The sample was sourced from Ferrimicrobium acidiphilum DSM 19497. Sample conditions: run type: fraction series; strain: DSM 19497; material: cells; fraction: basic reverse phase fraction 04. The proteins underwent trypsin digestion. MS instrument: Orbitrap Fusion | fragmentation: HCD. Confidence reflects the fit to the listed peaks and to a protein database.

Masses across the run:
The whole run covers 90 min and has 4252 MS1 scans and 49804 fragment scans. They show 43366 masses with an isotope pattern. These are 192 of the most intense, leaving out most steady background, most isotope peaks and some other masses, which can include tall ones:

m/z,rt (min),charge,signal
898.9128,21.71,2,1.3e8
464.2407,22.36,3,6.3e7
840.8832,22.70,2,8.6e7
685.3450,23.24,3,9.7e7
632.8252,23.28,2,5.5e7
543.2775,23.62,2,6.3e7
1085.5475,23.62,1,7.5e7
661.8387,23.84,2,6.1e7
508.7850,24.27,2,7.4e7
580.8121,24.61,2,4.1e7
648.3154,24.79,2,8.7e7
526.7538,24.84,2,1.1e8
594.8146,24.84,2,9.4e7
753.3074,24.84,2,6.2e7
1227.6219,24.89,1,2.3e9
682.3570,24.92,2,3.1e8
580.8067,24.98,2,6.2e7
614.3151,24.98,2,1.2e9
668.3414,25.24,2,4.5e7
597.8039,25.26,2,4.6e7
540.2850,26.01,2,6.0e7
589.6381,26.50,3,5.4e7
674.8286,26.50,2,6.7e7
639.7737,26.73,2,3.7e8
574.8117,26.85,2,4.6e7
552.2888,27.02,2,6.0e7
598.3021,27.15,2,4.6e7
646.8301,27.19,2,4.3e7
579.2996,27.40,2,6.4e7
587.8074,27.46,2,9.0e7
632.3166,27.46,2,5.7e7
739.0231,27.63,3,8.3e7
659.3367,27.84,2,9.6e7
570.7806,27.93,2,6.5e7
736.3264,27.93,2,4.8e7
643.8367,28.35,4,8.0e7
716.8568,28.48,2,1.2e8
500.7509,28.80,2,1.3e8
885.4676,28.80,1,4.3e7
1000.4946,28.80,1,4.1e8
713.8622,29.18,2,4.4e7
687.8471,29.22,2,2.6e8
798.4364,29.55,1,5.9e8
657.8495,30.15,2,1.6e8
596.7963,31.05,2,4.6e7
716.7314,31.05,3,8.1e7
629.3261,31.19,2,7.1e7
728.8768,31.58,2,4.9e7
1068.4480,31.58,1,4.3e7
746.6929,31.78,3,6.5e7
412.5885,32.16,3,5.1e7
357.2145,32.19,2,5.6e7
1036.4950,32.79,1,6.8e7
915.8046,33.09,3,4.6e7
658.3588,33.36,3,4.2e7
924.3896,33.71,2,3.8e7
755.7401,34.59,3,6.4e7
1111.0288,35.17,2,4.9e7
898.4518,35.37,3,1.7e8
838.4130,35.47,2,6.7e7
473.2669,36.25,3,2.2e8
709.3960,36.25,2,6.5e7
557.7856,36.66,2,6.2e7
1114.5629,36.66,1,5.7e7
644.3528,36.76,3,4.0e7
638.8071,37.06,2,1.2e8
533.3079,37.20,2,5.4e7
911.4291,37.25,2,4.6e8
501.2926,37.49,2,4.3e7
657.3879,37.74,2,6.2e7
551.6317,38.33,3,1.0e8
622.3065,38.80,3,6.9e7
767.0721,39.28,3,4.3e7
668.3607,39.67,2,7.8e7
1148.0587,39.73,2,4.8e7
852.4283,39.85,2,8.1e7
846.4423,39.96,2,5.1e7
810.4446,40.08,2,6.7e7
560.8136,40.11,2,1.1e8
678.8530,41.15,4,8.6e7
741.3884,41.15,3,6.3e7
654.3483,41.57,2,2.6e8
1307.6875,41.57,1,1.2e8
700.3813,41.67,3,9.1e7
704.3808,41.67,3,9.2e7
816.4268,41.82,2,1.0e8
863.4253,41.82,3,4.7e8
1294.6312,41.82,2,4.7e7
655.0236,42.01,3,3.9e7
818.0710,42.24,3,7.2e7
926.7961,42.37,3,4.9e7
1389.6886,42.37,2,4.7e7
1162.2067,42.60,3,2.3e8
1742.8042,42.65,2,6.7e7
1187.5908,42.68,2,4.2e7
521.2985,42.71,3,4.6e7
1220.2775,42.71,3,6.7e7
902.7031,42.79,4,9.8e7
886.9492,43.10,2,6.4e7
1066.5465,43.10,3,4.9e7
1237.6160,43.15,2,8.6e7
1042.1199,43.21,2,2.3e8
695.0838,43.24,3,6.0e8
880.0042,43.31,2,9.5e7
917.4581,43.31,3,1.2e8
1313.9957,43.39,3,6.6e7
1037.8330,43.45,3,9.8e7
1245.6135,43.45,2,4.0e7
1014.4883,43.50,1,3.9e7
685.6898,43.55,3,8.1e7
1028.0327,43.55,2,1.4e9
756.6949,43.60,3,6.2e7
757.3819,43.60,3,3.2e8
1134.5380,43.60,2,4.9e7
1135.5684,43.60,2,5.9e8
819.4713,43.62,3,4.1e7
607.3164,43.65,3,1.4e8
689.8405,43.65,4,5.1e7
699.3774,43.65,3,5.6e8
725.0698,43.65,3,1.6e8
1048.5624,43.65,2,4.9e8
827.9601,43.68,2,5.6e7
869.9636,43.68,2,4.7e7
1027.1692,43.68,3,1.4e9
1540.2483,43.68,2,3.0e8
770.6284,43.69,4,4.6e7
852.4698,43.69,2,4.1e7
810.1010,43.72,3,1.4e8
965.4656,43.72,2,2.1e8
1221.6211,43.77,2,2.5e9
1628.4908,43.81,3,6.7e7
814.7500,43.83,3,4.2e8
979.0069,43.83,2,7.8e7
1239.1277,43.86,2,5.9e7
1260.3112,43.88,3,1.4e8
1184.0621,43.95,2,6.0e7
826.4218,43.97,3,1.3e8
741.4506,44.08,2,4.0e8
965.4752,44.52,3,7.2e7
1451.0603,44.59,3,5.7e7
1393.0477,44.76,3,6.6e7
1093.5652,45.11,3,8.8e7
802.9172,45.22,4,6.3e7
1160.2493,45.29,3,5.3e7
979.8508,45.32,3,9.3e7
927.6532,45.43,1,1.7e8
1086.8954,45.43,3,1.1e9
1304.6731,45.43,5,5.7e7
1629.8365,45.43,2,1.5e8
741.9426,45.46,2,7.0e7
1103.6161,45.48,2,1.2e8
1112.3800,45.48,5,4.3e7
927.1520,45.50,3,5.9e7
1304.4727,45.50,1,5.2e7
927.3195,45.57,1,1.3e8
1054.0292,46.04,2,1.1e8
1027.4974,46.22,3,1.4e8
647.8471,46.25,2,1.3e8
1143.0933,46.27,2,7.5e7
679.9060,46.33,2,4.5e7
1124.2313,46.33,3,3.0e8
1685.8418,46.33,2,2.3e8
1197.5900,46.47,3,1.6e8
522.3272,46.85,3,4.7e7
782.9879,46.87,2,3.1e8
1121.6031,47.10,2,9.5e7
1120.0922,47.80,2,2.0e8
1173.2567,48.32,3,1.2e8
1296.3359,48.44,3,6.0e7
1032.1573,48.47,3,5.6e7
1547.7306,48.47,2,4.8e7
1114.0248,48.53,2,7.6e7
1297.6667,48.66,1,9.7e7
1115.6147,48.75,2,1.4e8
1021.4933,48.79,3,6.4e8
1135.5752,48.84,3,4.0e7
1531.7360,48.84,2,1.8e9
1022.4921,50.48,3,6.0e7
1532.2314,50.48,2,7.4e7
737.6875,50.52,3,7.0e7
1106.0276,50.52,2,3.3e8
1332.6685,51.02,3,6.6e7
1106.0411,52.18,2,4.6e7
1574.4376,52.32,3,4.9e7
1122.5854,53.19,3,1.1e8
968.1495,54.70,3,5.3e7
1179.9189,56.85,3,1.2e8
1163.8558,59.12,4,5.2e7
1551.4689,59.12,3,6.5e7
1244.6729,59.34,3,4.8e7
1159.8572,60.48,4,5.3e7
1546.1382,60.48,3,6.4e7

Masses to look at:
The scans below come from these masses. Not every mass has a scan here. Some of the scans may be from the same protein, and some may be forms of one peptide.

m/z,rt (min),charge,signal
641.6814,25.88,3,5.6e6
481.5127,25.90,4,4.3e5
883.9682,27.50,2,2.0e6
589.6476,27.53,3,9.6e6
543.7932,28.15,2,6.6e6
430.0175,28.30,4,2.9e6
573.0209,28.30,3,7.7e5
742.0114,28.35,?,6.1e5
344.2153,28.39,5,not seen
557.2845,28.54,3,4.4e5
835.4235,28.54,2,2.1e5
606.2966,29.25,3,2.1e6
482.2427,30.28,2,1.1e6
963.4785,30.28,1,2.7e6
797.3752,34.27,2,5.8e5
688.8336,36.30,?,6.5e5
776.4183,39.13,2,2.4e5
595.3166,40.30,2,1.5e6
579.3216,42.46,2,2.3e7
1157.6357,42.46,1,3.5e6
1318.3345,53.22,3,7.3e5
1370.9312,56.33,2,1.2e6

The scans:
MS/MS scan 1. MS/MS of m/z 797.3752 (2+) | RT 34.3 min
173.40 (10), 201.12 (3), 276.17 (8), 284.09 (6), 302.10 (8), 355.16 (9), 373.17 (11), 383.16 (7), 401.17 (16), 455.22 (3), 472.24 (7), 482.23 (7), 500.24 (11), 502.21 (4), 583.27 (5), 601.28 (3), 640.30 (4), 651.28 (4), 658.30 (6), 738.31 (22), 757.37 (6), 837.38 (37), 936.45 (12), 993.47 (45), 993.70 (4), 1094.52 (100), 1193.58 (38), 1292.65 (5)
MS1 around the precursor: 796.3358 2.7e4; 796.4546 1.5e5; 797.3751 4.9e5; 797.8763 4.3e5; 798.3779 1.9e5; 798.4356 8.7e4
Peptide call: EGDVVTGVVSQ[+0.9840]MDTR
Certainty: 95%
Protein: Transcription termination/antitermination protein NusA (nusA, A0A0D8FWS4)
Ion assignments: y_10 = 1094.52, y_9 = 993.47, y_11 = 1193.58, y_7 = 837.38, y_6 = 738.31, b_4 = 401.17, y_8 = 936.45, a_4 = 373.17, b_5 = 500.24, y_2 = 276.17, b_3 = 302.10, a_5 = 472.24, b_5-18 = 482.23, b_4-18 = 383.16, b_3-18 = 284.09, b_7 = 658.30, b_8 = 757.37, y_12 = 1292.65, b_6-18 = 583.27, y_5 = 651.28, b_7-18 = 640.30, b_6 = 601.28, int. VT = 201.12

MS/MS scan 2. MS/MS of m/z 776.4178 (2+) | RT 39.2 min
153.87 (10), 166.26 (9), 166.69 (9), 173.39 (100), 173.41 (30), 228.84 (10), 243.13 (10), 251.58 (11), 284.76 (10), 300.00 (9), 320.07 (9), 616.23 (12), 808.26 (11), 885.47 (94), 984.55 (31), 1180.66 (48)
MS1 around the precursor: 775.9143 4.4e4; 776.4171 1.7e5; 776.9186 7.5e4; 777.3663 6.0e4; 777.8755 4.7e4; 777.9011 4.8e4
Peptide call: IEEPVVPEELERL
Certainty: 90%
Protein: Small ribosomal subunit protein uS3 (rpsC, A0A0D8FWT4)
Ion assignments: y_7 = 885.47, y_10 = 1180.66, y_8 = 984.55, b_2 = 243.13

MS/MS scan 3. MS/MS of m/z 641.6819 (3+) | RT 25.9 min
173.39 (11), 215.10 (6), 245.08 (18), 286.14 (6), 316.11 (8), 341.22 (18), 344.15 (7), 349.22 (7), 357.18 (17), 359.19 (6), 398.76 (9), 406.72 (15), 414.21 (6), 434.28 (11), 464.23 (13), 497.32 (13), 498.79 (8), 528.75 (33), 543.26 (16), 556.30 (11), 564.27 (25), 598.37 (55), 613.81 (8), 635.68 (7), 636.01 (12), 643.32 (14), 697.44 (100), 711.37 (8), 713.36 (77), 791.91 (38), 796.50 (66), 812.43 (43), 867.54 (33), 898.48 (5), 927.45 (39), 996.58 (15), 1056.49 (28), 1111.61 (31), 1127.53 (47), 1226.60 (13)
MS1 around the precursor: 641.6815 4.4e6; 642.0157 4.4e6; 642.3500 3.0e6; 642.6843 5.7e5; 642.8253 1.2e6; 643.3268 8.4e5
Peptide call: RAADEVAVDEAVVTRPPK
Certainty: 99%
Protein: Small ribosomal subunit protein uS3 (rpsC, A0A0D8FWT4)
Ion assignments: y_6 = 697.44, b_7 = 713.36, y_7 = 796.50, y_5 = 598.37, b_11 = 1127.53, b_8 = 812.43, b_9 = 927.45, b_15^2 = 791.91, y_8 = 867.54, b_10^2 = 528.75, y_10 = 1111.61, b_10 = 1056.49, b_11^2 = 564.27, y_3 = 341.22, int. DE = 245.08, b_7^2 = 357.18, b_8^2 = 406.72, y_9 = 996.58, b_12 = 1226.60, b_9^2 = 464.23, y_4 = 497.32, prec-17^3 = 636.01, y_10^2 = 556.30, y_8^2 = 434.28, y_7^2 = 398.76, b_12^2 = 613.81, int. ADE = 316.11, y_9^2 = 498.79, y_6^2 = 349.22, int. DEV = 344.15, prec-18^3 = 635.68, b_4 = 414.21, int. AVD = 286.14, int. VD = 215.10

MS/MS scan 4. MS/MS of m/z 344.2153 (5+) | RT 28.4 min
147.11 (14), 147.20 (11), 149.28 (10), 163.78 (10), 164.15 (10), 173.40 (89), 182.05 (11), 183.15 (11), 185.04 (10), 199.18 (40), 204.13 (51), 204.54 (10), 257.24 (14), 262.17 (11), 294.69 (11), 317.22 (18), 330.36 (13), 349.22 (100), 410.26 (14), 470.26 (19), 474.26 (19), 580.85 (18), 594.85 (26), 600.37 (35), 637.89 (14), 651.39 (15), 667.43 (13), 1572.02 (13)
Peptide call: LKVDIHTARPGIVIGK
Certainty: 90%
Protein: Small ribosomal subunit protein uS3 (rpsC, A0A0D8FWT4)
Ion assignments: y_2 = 204.13, b_11^2 = 594.85, y_3 = 317.22, b_12^2 = 651.39, y_1 = 147.11

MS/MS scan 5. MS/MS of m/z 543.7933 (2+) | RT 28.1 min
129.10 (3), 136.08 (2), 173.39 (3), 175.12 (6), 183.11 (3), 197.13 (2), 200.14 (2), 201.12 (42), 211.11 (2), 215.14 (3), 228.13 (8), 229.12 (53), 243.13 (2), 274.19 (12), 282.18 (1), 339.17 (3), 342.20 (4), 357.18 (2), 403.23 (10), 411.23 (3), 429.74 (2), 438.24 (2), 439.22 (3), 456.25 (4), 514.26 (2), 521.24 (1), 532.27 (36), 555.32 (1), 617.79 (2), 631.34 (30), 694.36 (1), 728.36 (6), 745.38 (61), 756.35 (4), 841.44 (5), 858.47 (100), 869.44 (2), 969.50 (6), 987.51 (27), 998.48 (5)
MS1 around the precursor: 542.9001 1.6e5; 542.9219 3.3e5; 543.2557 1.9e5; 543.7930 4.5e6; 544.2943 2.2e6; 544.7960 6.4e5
Peptide call: VQ[+0.9840]LNVEEVR
Certainty: 99%
Protein: Small ribosomal subunit protein uS3 (rpsC, A0A0D8FWT4)
Ion assignments: y_7 = 858.47, y_6 = 745.38, b_2 = 229.12, a_2 = 201.12, y_4 = 532.27, y_5 = 631.34, y_8 = 987.51, y_2 = 274.19, y_3 = 403.23, int. LN = 228.13, y_6-17 = 728.36, y_1 = 175.12, y_8-18 = 969.50, y_7-17 = 841.44, b_3 = 342.20, b_4 = 456.25, int. Q[+0.9840]L-28 = 215.14, b_4-17 = 439.22, y_7^2 = 429.74, y_4-18 = 514.26, int. LN-28 = 200.14, int. Q[+0.9840]LN = 357.18, int. Q[+0.9840]L = 243.13, b_4-18 = 438.24, b_2-18 = 211.11, b_5 = 555.32

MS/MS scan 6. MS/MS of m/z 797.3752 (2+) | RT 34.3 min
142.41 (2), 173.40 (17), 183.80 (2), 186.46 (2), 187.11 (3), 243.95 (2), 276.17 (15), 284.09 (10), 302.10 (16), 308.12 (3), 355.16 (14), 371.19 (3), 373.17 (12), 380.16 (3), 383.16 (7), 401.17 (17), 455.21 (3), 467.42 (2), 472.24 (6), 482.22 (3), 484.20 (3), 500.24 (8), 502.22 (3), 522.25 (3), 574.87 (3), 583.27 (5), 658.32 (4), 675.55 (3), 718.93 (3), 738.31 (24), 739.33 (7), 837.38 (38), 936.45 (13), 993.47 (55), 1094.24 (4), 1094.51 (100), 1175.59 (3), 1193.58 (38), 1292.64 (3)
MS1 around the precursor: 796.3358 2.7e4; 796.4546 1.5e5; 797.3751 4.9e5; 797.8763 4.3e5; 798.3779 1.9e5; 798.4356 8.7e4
Same precursor as scan 1 and at about the same time. The peaks in common include scan 1's b_5, y_2, y_6, y_7, y_8, y_9, y_10 and y_11.
Peptide call: EGDVVTGVVSQ[+0.9840]MDTR
Certainty: 90%
Protein: Transcription termination/antitermination protein NusA (nusA, A0A0D8FWS4)
Ion assignments: y_10 = 1094.51, y_9 = 993.47, y_11 = 1193.58, y_7 = 837.38, y_6 = 738.31, b_4 = 401.17, b_3 = 302.10, y_2 = 276.17, y_8 = 936.45, a_4 = 373.17, b_3-18 = 284.09, b_5 = 500.24, b_4-18 = 383.16, a_5 = 472.24, b_5-18 = 482.22, int. VS = 187.11

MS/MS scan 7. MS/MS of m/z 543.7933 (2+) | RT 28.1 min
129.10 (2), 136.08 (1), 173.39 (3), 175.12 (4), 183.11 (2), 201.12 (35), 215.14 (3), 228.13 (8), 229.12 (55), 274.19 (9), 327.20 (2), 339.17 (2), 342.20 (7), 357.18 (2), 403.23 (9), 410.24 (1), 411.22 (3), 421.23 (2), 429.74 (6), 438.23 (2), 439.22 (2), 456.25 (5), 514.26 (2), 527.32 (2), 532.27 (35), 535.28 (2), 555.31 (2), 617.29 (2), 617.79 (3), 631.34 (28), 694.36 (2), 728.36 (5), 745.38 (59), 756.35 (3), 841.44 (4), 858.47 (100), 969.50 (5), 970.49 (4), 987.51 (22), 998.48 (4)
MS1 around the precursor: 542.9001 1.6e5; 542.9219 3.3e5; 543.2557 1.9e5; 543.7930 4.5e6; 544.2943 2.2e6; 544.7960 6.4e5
Same precursor as scan 5 and at about the same time. Recurring here: that scan's y_2, y_3, y_4, y_5, y_6, y_7, y_7^2 and y_8.
Peptide call: VQ[+0.9840]LNVEEVR
Certainty: 99%
Protein: Small ribosomal subunit protein uS3 (rpsC, A0A0D8FWT4)
Ion assignments: y_7 = 858.47, y_6 = 745.38, b_2 = 229.12, a_2 = 201.12, y_4 = 532.27, y_5 = 631.34, y_8 = 987.51, y_2 = 274.19, y_3 = 403.23, int. LN = 228.13, b_3 = 342.20, y_7^2 = 429.74, b_4 = 456.25, y_6-17 = 728.36, y_8-18 = 969.50, y_1 = 175.12, y_7-17 = 841.44, y_8-17 = 970.49, b_5 = 555.31, b_4-17 = 439.22, prec-17^2 = 535.28, int. Q[+0.9840]LN = 357.18, int. LNV = 327.20, b_4-18 = 438.23, y_7-17^2 = 421.23, a_5 = 527.32, y_4-18 = 514.26

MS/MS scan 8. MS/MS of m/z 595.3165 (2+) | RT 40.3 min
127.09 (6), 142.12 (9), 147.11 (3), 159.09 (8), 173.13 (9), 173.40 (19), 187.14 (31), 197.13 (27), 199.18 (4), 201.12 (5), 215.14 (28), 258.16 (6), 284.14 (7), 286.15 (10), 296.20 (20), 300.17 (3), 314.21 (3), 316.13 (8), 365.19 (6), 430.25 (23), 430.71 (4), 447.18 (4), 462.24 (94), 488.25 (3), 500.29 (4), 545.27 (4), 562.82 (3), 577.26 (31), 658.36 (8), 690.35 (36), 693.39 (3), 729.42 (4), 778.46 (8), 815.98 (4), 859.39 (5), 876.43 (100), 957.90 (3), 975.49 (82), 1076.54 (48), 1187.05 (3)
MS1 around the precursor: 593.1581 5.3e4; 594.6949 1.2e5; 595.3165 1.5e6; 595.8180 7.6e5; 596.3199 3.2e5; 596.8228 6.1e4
Peptide call: ITVWLDPW[+31.9898]K
Certainty: 90%
Protein: Lipid II flippase FtsW (ftsW1, A0A0D8FXQ0)
Ion assignments: y_6 = 876.43, y_3 = 462.24, y_7 = 975.49, y_8 = 1076.54, y_5 = 690.35, y_4 = 577.26, a_2 = 187.14, b_2 = 215.14, b_2-18 = 197.13, b_3-18 = 296.20, int. VW = 286.15, int. TV-28 = 173.13, int. PW[+31.9898] = 316.13, imm(W) = 159.09, y_2 = 365.19, int. VW-28 = 258.16, int. TV = 201.12, b_4 = 500.29, int. WL = 300.17, y_7^2 = 488.25, y_1 = 147.11, b_3 = 314.21

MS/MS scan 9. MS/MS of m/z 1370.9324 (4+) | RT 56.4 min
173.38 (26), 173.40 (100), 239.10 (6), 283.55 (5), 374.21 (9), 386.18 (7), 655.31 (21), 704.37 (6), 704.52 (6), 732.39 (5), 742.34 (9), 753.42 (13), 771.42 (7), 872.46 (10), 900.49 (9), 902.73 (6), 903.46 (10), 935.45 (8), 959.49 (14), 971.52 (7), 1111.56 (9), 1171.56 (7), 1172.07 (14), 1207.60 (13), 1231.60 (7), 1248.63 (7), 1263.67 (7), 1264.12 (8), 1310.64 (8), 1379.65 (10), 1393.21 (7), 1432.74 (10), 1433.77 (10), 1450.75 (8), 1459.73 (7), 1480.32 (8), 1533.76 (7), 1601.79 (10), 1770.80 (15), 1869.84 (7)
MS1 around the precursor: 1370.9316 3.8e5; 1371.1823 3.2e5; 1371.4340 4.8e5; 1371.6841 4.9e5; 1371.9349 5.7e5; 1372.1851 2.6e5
Peptide call: no peptide assigned

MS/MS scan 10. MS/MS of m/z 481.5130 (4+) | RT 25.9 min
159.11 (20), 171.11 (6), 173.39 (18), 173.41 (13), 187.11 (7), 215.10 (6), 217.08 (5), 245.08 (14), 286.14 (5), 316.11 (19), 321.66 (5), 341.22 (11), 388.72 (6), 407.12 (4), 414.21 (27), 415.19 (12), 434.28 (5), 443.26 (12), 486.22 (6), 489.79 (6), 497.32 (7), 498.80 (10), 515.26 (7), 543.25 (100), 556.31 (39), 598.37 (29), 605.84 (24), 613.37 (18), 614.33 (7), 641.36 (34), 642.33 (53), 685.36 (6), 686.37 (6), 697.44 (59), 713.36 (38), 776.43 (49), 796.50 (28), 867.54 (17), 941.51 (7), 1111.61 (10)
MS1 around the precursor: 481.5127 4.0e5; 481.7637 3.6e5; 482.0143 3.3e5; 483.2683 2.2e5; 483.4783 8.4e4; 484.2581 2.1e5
The same neutral mass as scan 3, at another charge and at about the same time. Recurring here: that scan's y_5, y_6, y_7, y_8, y_8^2, y_9^2, y_10 and y_10^2.
Peptide call: RAADEVAVDEAVVTRPPK
Certainty: 99%
Protein: Small ribosomal subunit protein uS3 (rpsC, A0A0D8FWT4)
Ion assignments: b_5 = 543.25, y_6 = 697.44, b_6 = 642.33, y_10^2 = 556.31, b_7 = 713.36, y_12^2 = 641.36, y_5 = 598.37, y_7 = 796.50, b_4 = 414.21, y_11^2 = 605.84, int. ADE = 316.11, y_8 = 867.54, int. DE = 245.08, y_3 = 341.22, y_9^2 = 498.80, y_10 = 1111.61, y_4 = 497.32, int. VD-28 = 187.11, a_6 = 614.33, y_3^2 = 171.11, int. VD = 215.10, y_9-18^2 = 489.79, int. DE-28 = 217.08, b_6^2 = 321.66, y_8^2 = 434.28, int. AVD = 286.14

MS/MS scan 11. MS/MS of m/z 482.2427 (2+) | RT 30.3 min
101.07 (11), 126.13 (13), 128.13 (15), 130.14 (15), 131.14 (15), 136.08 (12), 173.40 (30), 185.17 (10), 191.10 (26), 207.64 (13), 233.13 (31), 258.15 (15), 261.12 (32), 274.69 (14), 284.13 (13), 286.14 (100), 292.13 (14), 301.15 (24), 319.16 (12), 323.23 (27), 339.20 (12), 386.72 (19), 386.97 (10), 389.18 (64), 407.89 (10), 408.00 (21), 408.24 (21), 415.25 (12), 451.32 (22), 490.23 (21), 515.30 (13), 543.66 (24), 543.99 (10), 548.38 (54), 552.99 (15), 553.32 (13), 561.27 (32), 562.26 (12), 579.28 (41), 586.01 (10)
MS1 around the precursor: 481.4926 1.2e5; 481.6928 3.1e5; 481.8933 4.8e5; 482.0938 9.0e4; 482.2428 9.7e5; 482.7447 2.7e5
Peptide call: GDIVPYQTA
Certainty: 98%
Protein: Small ribosomal subunit protein uS3 (rpsC, A0A0D8FWT4)
Ion assignments: b_3 = 286.14, int. PYQ = 389.18, y_5 = 579.28, y_5-18 = 561.27, y_2 = 191.10, y_3-18 = 301.15, int. PYQT = 490.23, a_3 = 258.15, y_5-17 = 562.26, y_3 = 319.16, imm(Y) = 136.08, imm(Q) = 101.07

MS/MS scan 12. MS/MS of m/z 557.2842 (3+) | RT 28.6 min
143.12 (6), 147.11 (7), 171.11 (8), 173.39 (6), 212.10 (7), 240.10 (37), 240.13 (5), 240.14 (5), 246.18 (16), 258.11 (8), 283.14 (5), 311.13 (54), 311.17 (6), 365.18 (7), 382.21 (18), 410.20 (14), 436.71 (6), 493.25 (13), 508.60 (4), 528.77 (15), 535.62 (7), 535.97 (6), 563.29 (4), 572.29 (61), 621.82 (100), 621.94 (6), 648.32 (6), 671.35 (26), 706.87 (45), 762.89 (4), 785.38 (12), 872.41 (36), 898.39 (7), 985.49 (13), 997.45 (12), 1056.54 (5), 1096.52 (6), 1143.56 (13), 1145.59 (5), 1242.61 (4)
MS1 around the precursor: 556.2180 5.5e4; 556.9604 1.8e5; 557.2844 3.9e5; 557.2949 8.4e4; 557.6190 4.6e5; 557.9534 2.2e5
Peptide call: EQAVVSAISHDASEVK
Certainty: 99%
Protein: Aspartokinase (ask, A0A0D8FUD5)
Ion assignments: y_12^2 = 621.82, y_11^2 = 572.29, b_3-18 = 311.13, y_14^2 = 706.87, b_2-18 = 240.10, y_8 = 872.41, y_13^2 = 671.35, y_2 = 246.18, y_10^2 = 528.77, b_4-18 = 410.20, y_11 = 1143.56, y_9 = 985.49, y_9^2 = 493.25, y_7 = 785.38, b_2 = 258.11, int. AV = 171.11, y_1 = 147.11, y_6 = 648.32, y_8^2 = 436.71, int. AV-28 = 143.12, y_10 = 1056.54, y_11-18^2 = 563.29

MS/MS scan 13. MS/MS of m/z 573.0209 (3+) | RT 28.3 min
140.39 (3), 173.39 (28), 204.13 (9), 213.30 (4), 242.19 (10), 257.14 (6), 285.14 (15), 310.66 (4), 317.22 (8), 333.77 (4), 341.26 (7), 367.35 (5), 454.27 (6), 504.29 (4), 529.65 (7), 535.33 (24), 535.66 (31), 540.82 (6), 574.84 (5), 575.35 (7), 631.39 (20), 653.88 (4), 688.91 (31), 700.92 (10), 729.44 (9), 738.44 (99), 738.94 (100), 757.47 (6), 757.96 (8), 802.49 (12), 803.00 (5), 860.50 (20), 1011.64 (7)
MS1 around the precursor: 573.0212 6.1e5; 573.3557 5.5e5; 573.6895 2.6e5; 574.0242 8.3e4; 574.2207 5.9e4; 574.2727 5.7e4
Peptide call: LKVDIHTARPGIVIGK
Certainty: 99%
Protein: Small ribosomal subunit protein uS3 (rpsC, A0A0D8FWT4)
Ion assignments: y_14^2 isotope = 738.94, y_14^2 = 738.44, y_13^2 = 688.91, y_15^3 isotope = 535.66, y_15^3 = 535.33, b_8-18 = 860.50, y_12^2 = 631.39, y_15^2 = 802.49, b_2 = 242.19, b_13^2 = 700.92, y_2 = 204.13, y_14-18^2 = 729.44, y_3 = 317.22, y_10 = 1011.64, b_3 = 341.26, b_14^2 = 757.47, y_11^2 = 574.84

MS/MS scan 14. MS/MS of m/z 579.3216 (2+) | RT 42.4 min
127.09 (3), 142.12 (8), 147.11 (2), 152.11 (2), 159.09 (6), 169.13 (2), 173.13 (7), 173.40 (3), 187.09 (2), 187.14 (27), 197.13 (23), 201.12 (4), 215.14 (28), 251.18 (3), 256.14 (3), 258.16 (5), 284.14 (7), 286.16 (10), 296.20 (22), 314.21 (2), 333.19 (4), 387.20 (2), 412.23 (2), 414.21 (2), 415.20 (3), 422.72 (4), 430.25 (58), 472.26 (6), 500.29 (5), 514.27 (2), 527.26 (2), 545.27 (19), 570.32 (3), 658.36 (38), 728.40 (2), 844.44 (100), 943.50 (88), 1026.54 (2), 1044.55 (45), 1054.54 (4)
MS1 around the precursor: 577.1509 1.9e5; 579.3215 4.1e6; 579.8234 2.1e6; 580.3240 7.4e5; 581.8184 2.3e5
Compared with scan 8, the neutral mass is about 31.99 Da lighter. Shared peaks include that scan's b_2, b_3, b_4 and y_1. Shifted by that mass: scan 8's y_2 to 333.19, y_3 to 430.25, y_4 to 545.27, y_5 to 658.36, y_6 to 844.44.
Peptide call: ITVWLDPWK
Certainty: 99%
Protein: Lipid II flippase FtsW (ftsW1, A0A0D8FXQ0)
Ion assignments: y_6 = 844.44, y_7 = 943.50, y_3 = 430.25, y_8 = 1044.55, y_5 = 658.36, b_2 = 215.14, a_2 = 187.14, b_2-18 = 197.13, b_3-18 = 296.20, y_4 = 545.27, int. VW = 286.16, int. PW = 284.14, int. TV-28 = 173.13, imm(W) = 159.09, y_7^2 = 472.26, int. VW-28 = 258.16, b_4 = 500.29, y_2 = 333.19, y_6^2 = 422.72, int. TV = 201.12, int. WLD = 415.20, prec-18^2 = 570.32, int. PW-28 = 256.14, y_1 = 147.11, int. TVW = 387.20, y_3-18 = 412.23, y_6-17^2 = 414.21, y_8-18 = 1026.54, y_8-17^2 = 514.27, b_3 = 314.21, b_6 = 728.40, y_4-18 = 527.26

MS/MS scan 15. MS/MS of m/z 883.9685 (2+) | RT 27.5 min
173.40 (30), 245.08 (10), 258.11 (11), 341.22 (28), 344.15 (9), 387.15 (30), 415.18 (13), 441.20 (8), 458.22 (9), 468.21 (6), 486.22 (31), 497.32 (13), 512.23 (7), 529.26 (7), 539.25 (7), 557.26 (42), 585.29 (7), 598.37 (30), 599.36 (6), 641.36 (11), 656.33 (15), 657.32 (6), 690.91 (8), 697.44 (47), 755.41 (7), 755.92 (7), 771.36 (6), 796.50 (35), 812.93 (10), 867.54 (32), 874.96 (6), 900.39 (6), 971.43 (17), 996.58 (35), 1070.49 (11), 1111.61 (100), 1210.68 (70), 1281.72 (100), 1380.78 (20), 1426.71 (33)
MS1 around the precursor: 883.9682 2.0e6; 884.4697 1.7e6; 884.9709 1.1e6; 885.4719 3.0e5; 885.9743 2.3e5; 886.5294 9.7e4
Against scan 10, the neutral mass is about 156.10 Da lighter. The peaks in common include that scan's y_3, y_4, y_5, y_6, y_7, y_8, y_10 and y_12^2. Shifted by that mass: scan 10's b_4 to 258.11 (b_3 here), b_5 to 387.15 (b_4 here), b_6 to 486.22 (b_5 here), b_7 to 557.26 (b_6 here).
Peptide call: AADEVAVDEAVVTRPPK
Certainty: 99%
Protein: Small ribosomal subunit protein uS3 (rpsC, A0A0D8FWT4)
Ion assignments: y_10 = 1111.61, y_12 = 1281.72, y_11 = 1210.68, y_6 = 697.44, b_6 = 557.26, y_9 = 996.58, y_7 = 796.50, b_14 = 1426.71, y_8 = 867.54, b_5 = 486.22, y_5 = 598.37, b_4 = 387.15, y_3 = 341.22, y_13 = 1380.78, b_10 = 971.43, b_7 = 656.33, y_4 = 497.32, int. ADEV = 415.18, y_12^2 = 641.36, b_3 = 258.11, b_11 = 1070.49, int. DE = 245.08, y_15^2 = 812.93, a_5 = 458.22, int. DEV = 344.15, y_14^2 = 755.41, b_6-18 = 539.25, a_6 = 529.26, prec-18^2 = 874.96, b_5-18 = 468.21, b_9 = 900.39, b_8 = 771.36

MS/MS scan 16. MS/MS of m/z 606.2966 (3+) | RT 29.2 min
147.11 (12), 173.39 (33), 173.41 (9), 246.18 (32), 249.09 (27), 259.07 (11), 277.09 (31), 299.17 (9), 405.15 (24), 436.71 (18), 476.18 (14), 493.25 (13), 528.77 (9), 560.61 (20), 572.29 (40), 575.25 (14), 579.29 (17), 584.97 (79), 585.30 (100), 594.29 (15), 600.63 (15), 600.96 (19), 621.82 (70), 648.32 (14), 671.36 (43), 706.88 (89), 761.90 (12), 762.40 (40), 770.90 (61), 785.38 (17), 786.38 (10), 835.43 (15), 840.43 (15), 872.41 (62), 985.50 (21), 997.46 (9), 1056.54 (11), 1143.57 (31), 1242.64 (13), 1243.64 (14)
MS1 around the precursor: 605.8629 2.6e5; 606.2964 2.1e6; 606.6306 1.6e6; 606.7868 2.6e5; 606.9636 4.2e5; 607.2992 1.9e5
Relative to scan 12, the neutral mass is about 147.04 Da heavier. The peaks in common include that scan's y_9^2, y_10, y_10^2, y_11, y_11^2, y_12^2, y_13^2 and y_14^2. Shifted by that mass: scan 12's b_2 to 405.15 (b_3 here).
Peptide call: M[+15.9949]EQAVVSAISHDASEVK
Certainty: 99%
Protein: Aspartokinase (ask, A0A0D8FUD5)
Ion assignments: prec-64^3 isotope = 585.30, y_14^2 = 706.88, prec-64^3 = 584.97, y_12^2 = 621.82, y_8 = 872.41, y_15^2 = 770.90, y_13^2 = 671.36, y_15-17^2 = 762.40, y_11^2 = 572.29, y_2 = 246.18, b_2 = 277.09, y_11 = 1143.57, a_2 = 249.09, b_3 = 405.15, y_9 = 985.50, prec-17^3 isotope = 600.96, y_8^2 = 436.71, y_7 = 785.38, y_16^2 = 835.43, prec-17^3 = 600.63, y_6 = 648.32, b_4 = 476.18, y_12 isotope = 1243.64, b_5 = 575.25, y_12 = 1242.64, y_9^2 = 493.25, y_15-18^2 = 761.90, y_1 = 147.11, b_2-18 = 259.07, y_10 = 1056.54, int. QAV = 299.17, y_10^2 = 528.77

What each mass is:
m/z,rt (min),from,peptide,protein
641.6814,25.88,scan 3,RAADEVAVDEAVVTRPPK,rpsC
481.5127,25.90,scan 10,RAADEVAVDEAVVTRPPK,rpsC
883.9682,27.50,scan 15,AADEVAVDEAVVTRPPK,rpsC
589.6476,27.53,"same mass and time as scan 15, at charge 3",AADEVAVDEAVVTRPPK,rpsC
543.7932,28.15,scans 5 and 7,VQ[+0.9840]LNVEEVR,rpsC
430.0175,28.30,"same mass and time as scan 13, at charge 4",LKVDIHTARPGIVIGK,rpsC
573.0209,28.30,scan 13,LKVDIHTARPGIVIGK,rpsC
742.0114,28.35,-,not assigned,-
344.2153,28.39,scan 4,LKVDIHTARPGIVIGK,rpsC
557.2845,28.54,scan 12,EQAVVSAISHDASEVK,ask
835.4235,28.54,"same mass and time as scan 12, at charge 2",EQAVVSAISHDASEVK,ask
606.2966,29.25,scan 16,M[+15.9949]EQAVVSAISHDASEVK,ask
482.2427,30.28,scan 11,GDIVPYQTA,rpsC
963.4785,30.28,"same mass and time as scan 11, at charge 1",GDIVPYQTA,rpsC
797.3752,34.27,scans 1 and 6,EGDVVTGVVSQ[+0.9840]MDTR,nusA
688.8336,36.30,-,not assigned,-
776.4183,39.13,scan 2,IEEPVVPEELERL,rpsC
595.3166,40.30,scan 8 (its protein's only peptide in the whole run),ITVWLDPW[+31.9898]K,ftsW1 (rests on one peptide)
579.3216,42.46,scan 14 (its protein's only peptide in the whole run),ITVWLDPWK,ftsW1 (rests on one peptide)
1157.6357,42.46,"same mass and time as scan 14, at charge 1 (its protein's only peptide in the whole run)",ITVWLDPWK,ftsW1 (rests on one peptide)
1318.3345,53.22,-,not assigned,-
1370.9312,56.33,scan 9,not assigned,-

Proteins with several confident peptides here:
- Scans 2, 3, 4, 5, 7, 10, 11, 13 and 15: 6 peptides of Small ribosomal subunit protein uS3 (rpsC, A0A0D8FWT4). These scans cover residues 63-78, 99-107, 205-213 and 238-268 of its 294 residues.
- Scans 12 and 16: 2 peptides of Aspartokinase (ask, A0A0D8FUD5). These scans cover residues 235-251 of its 390 residues.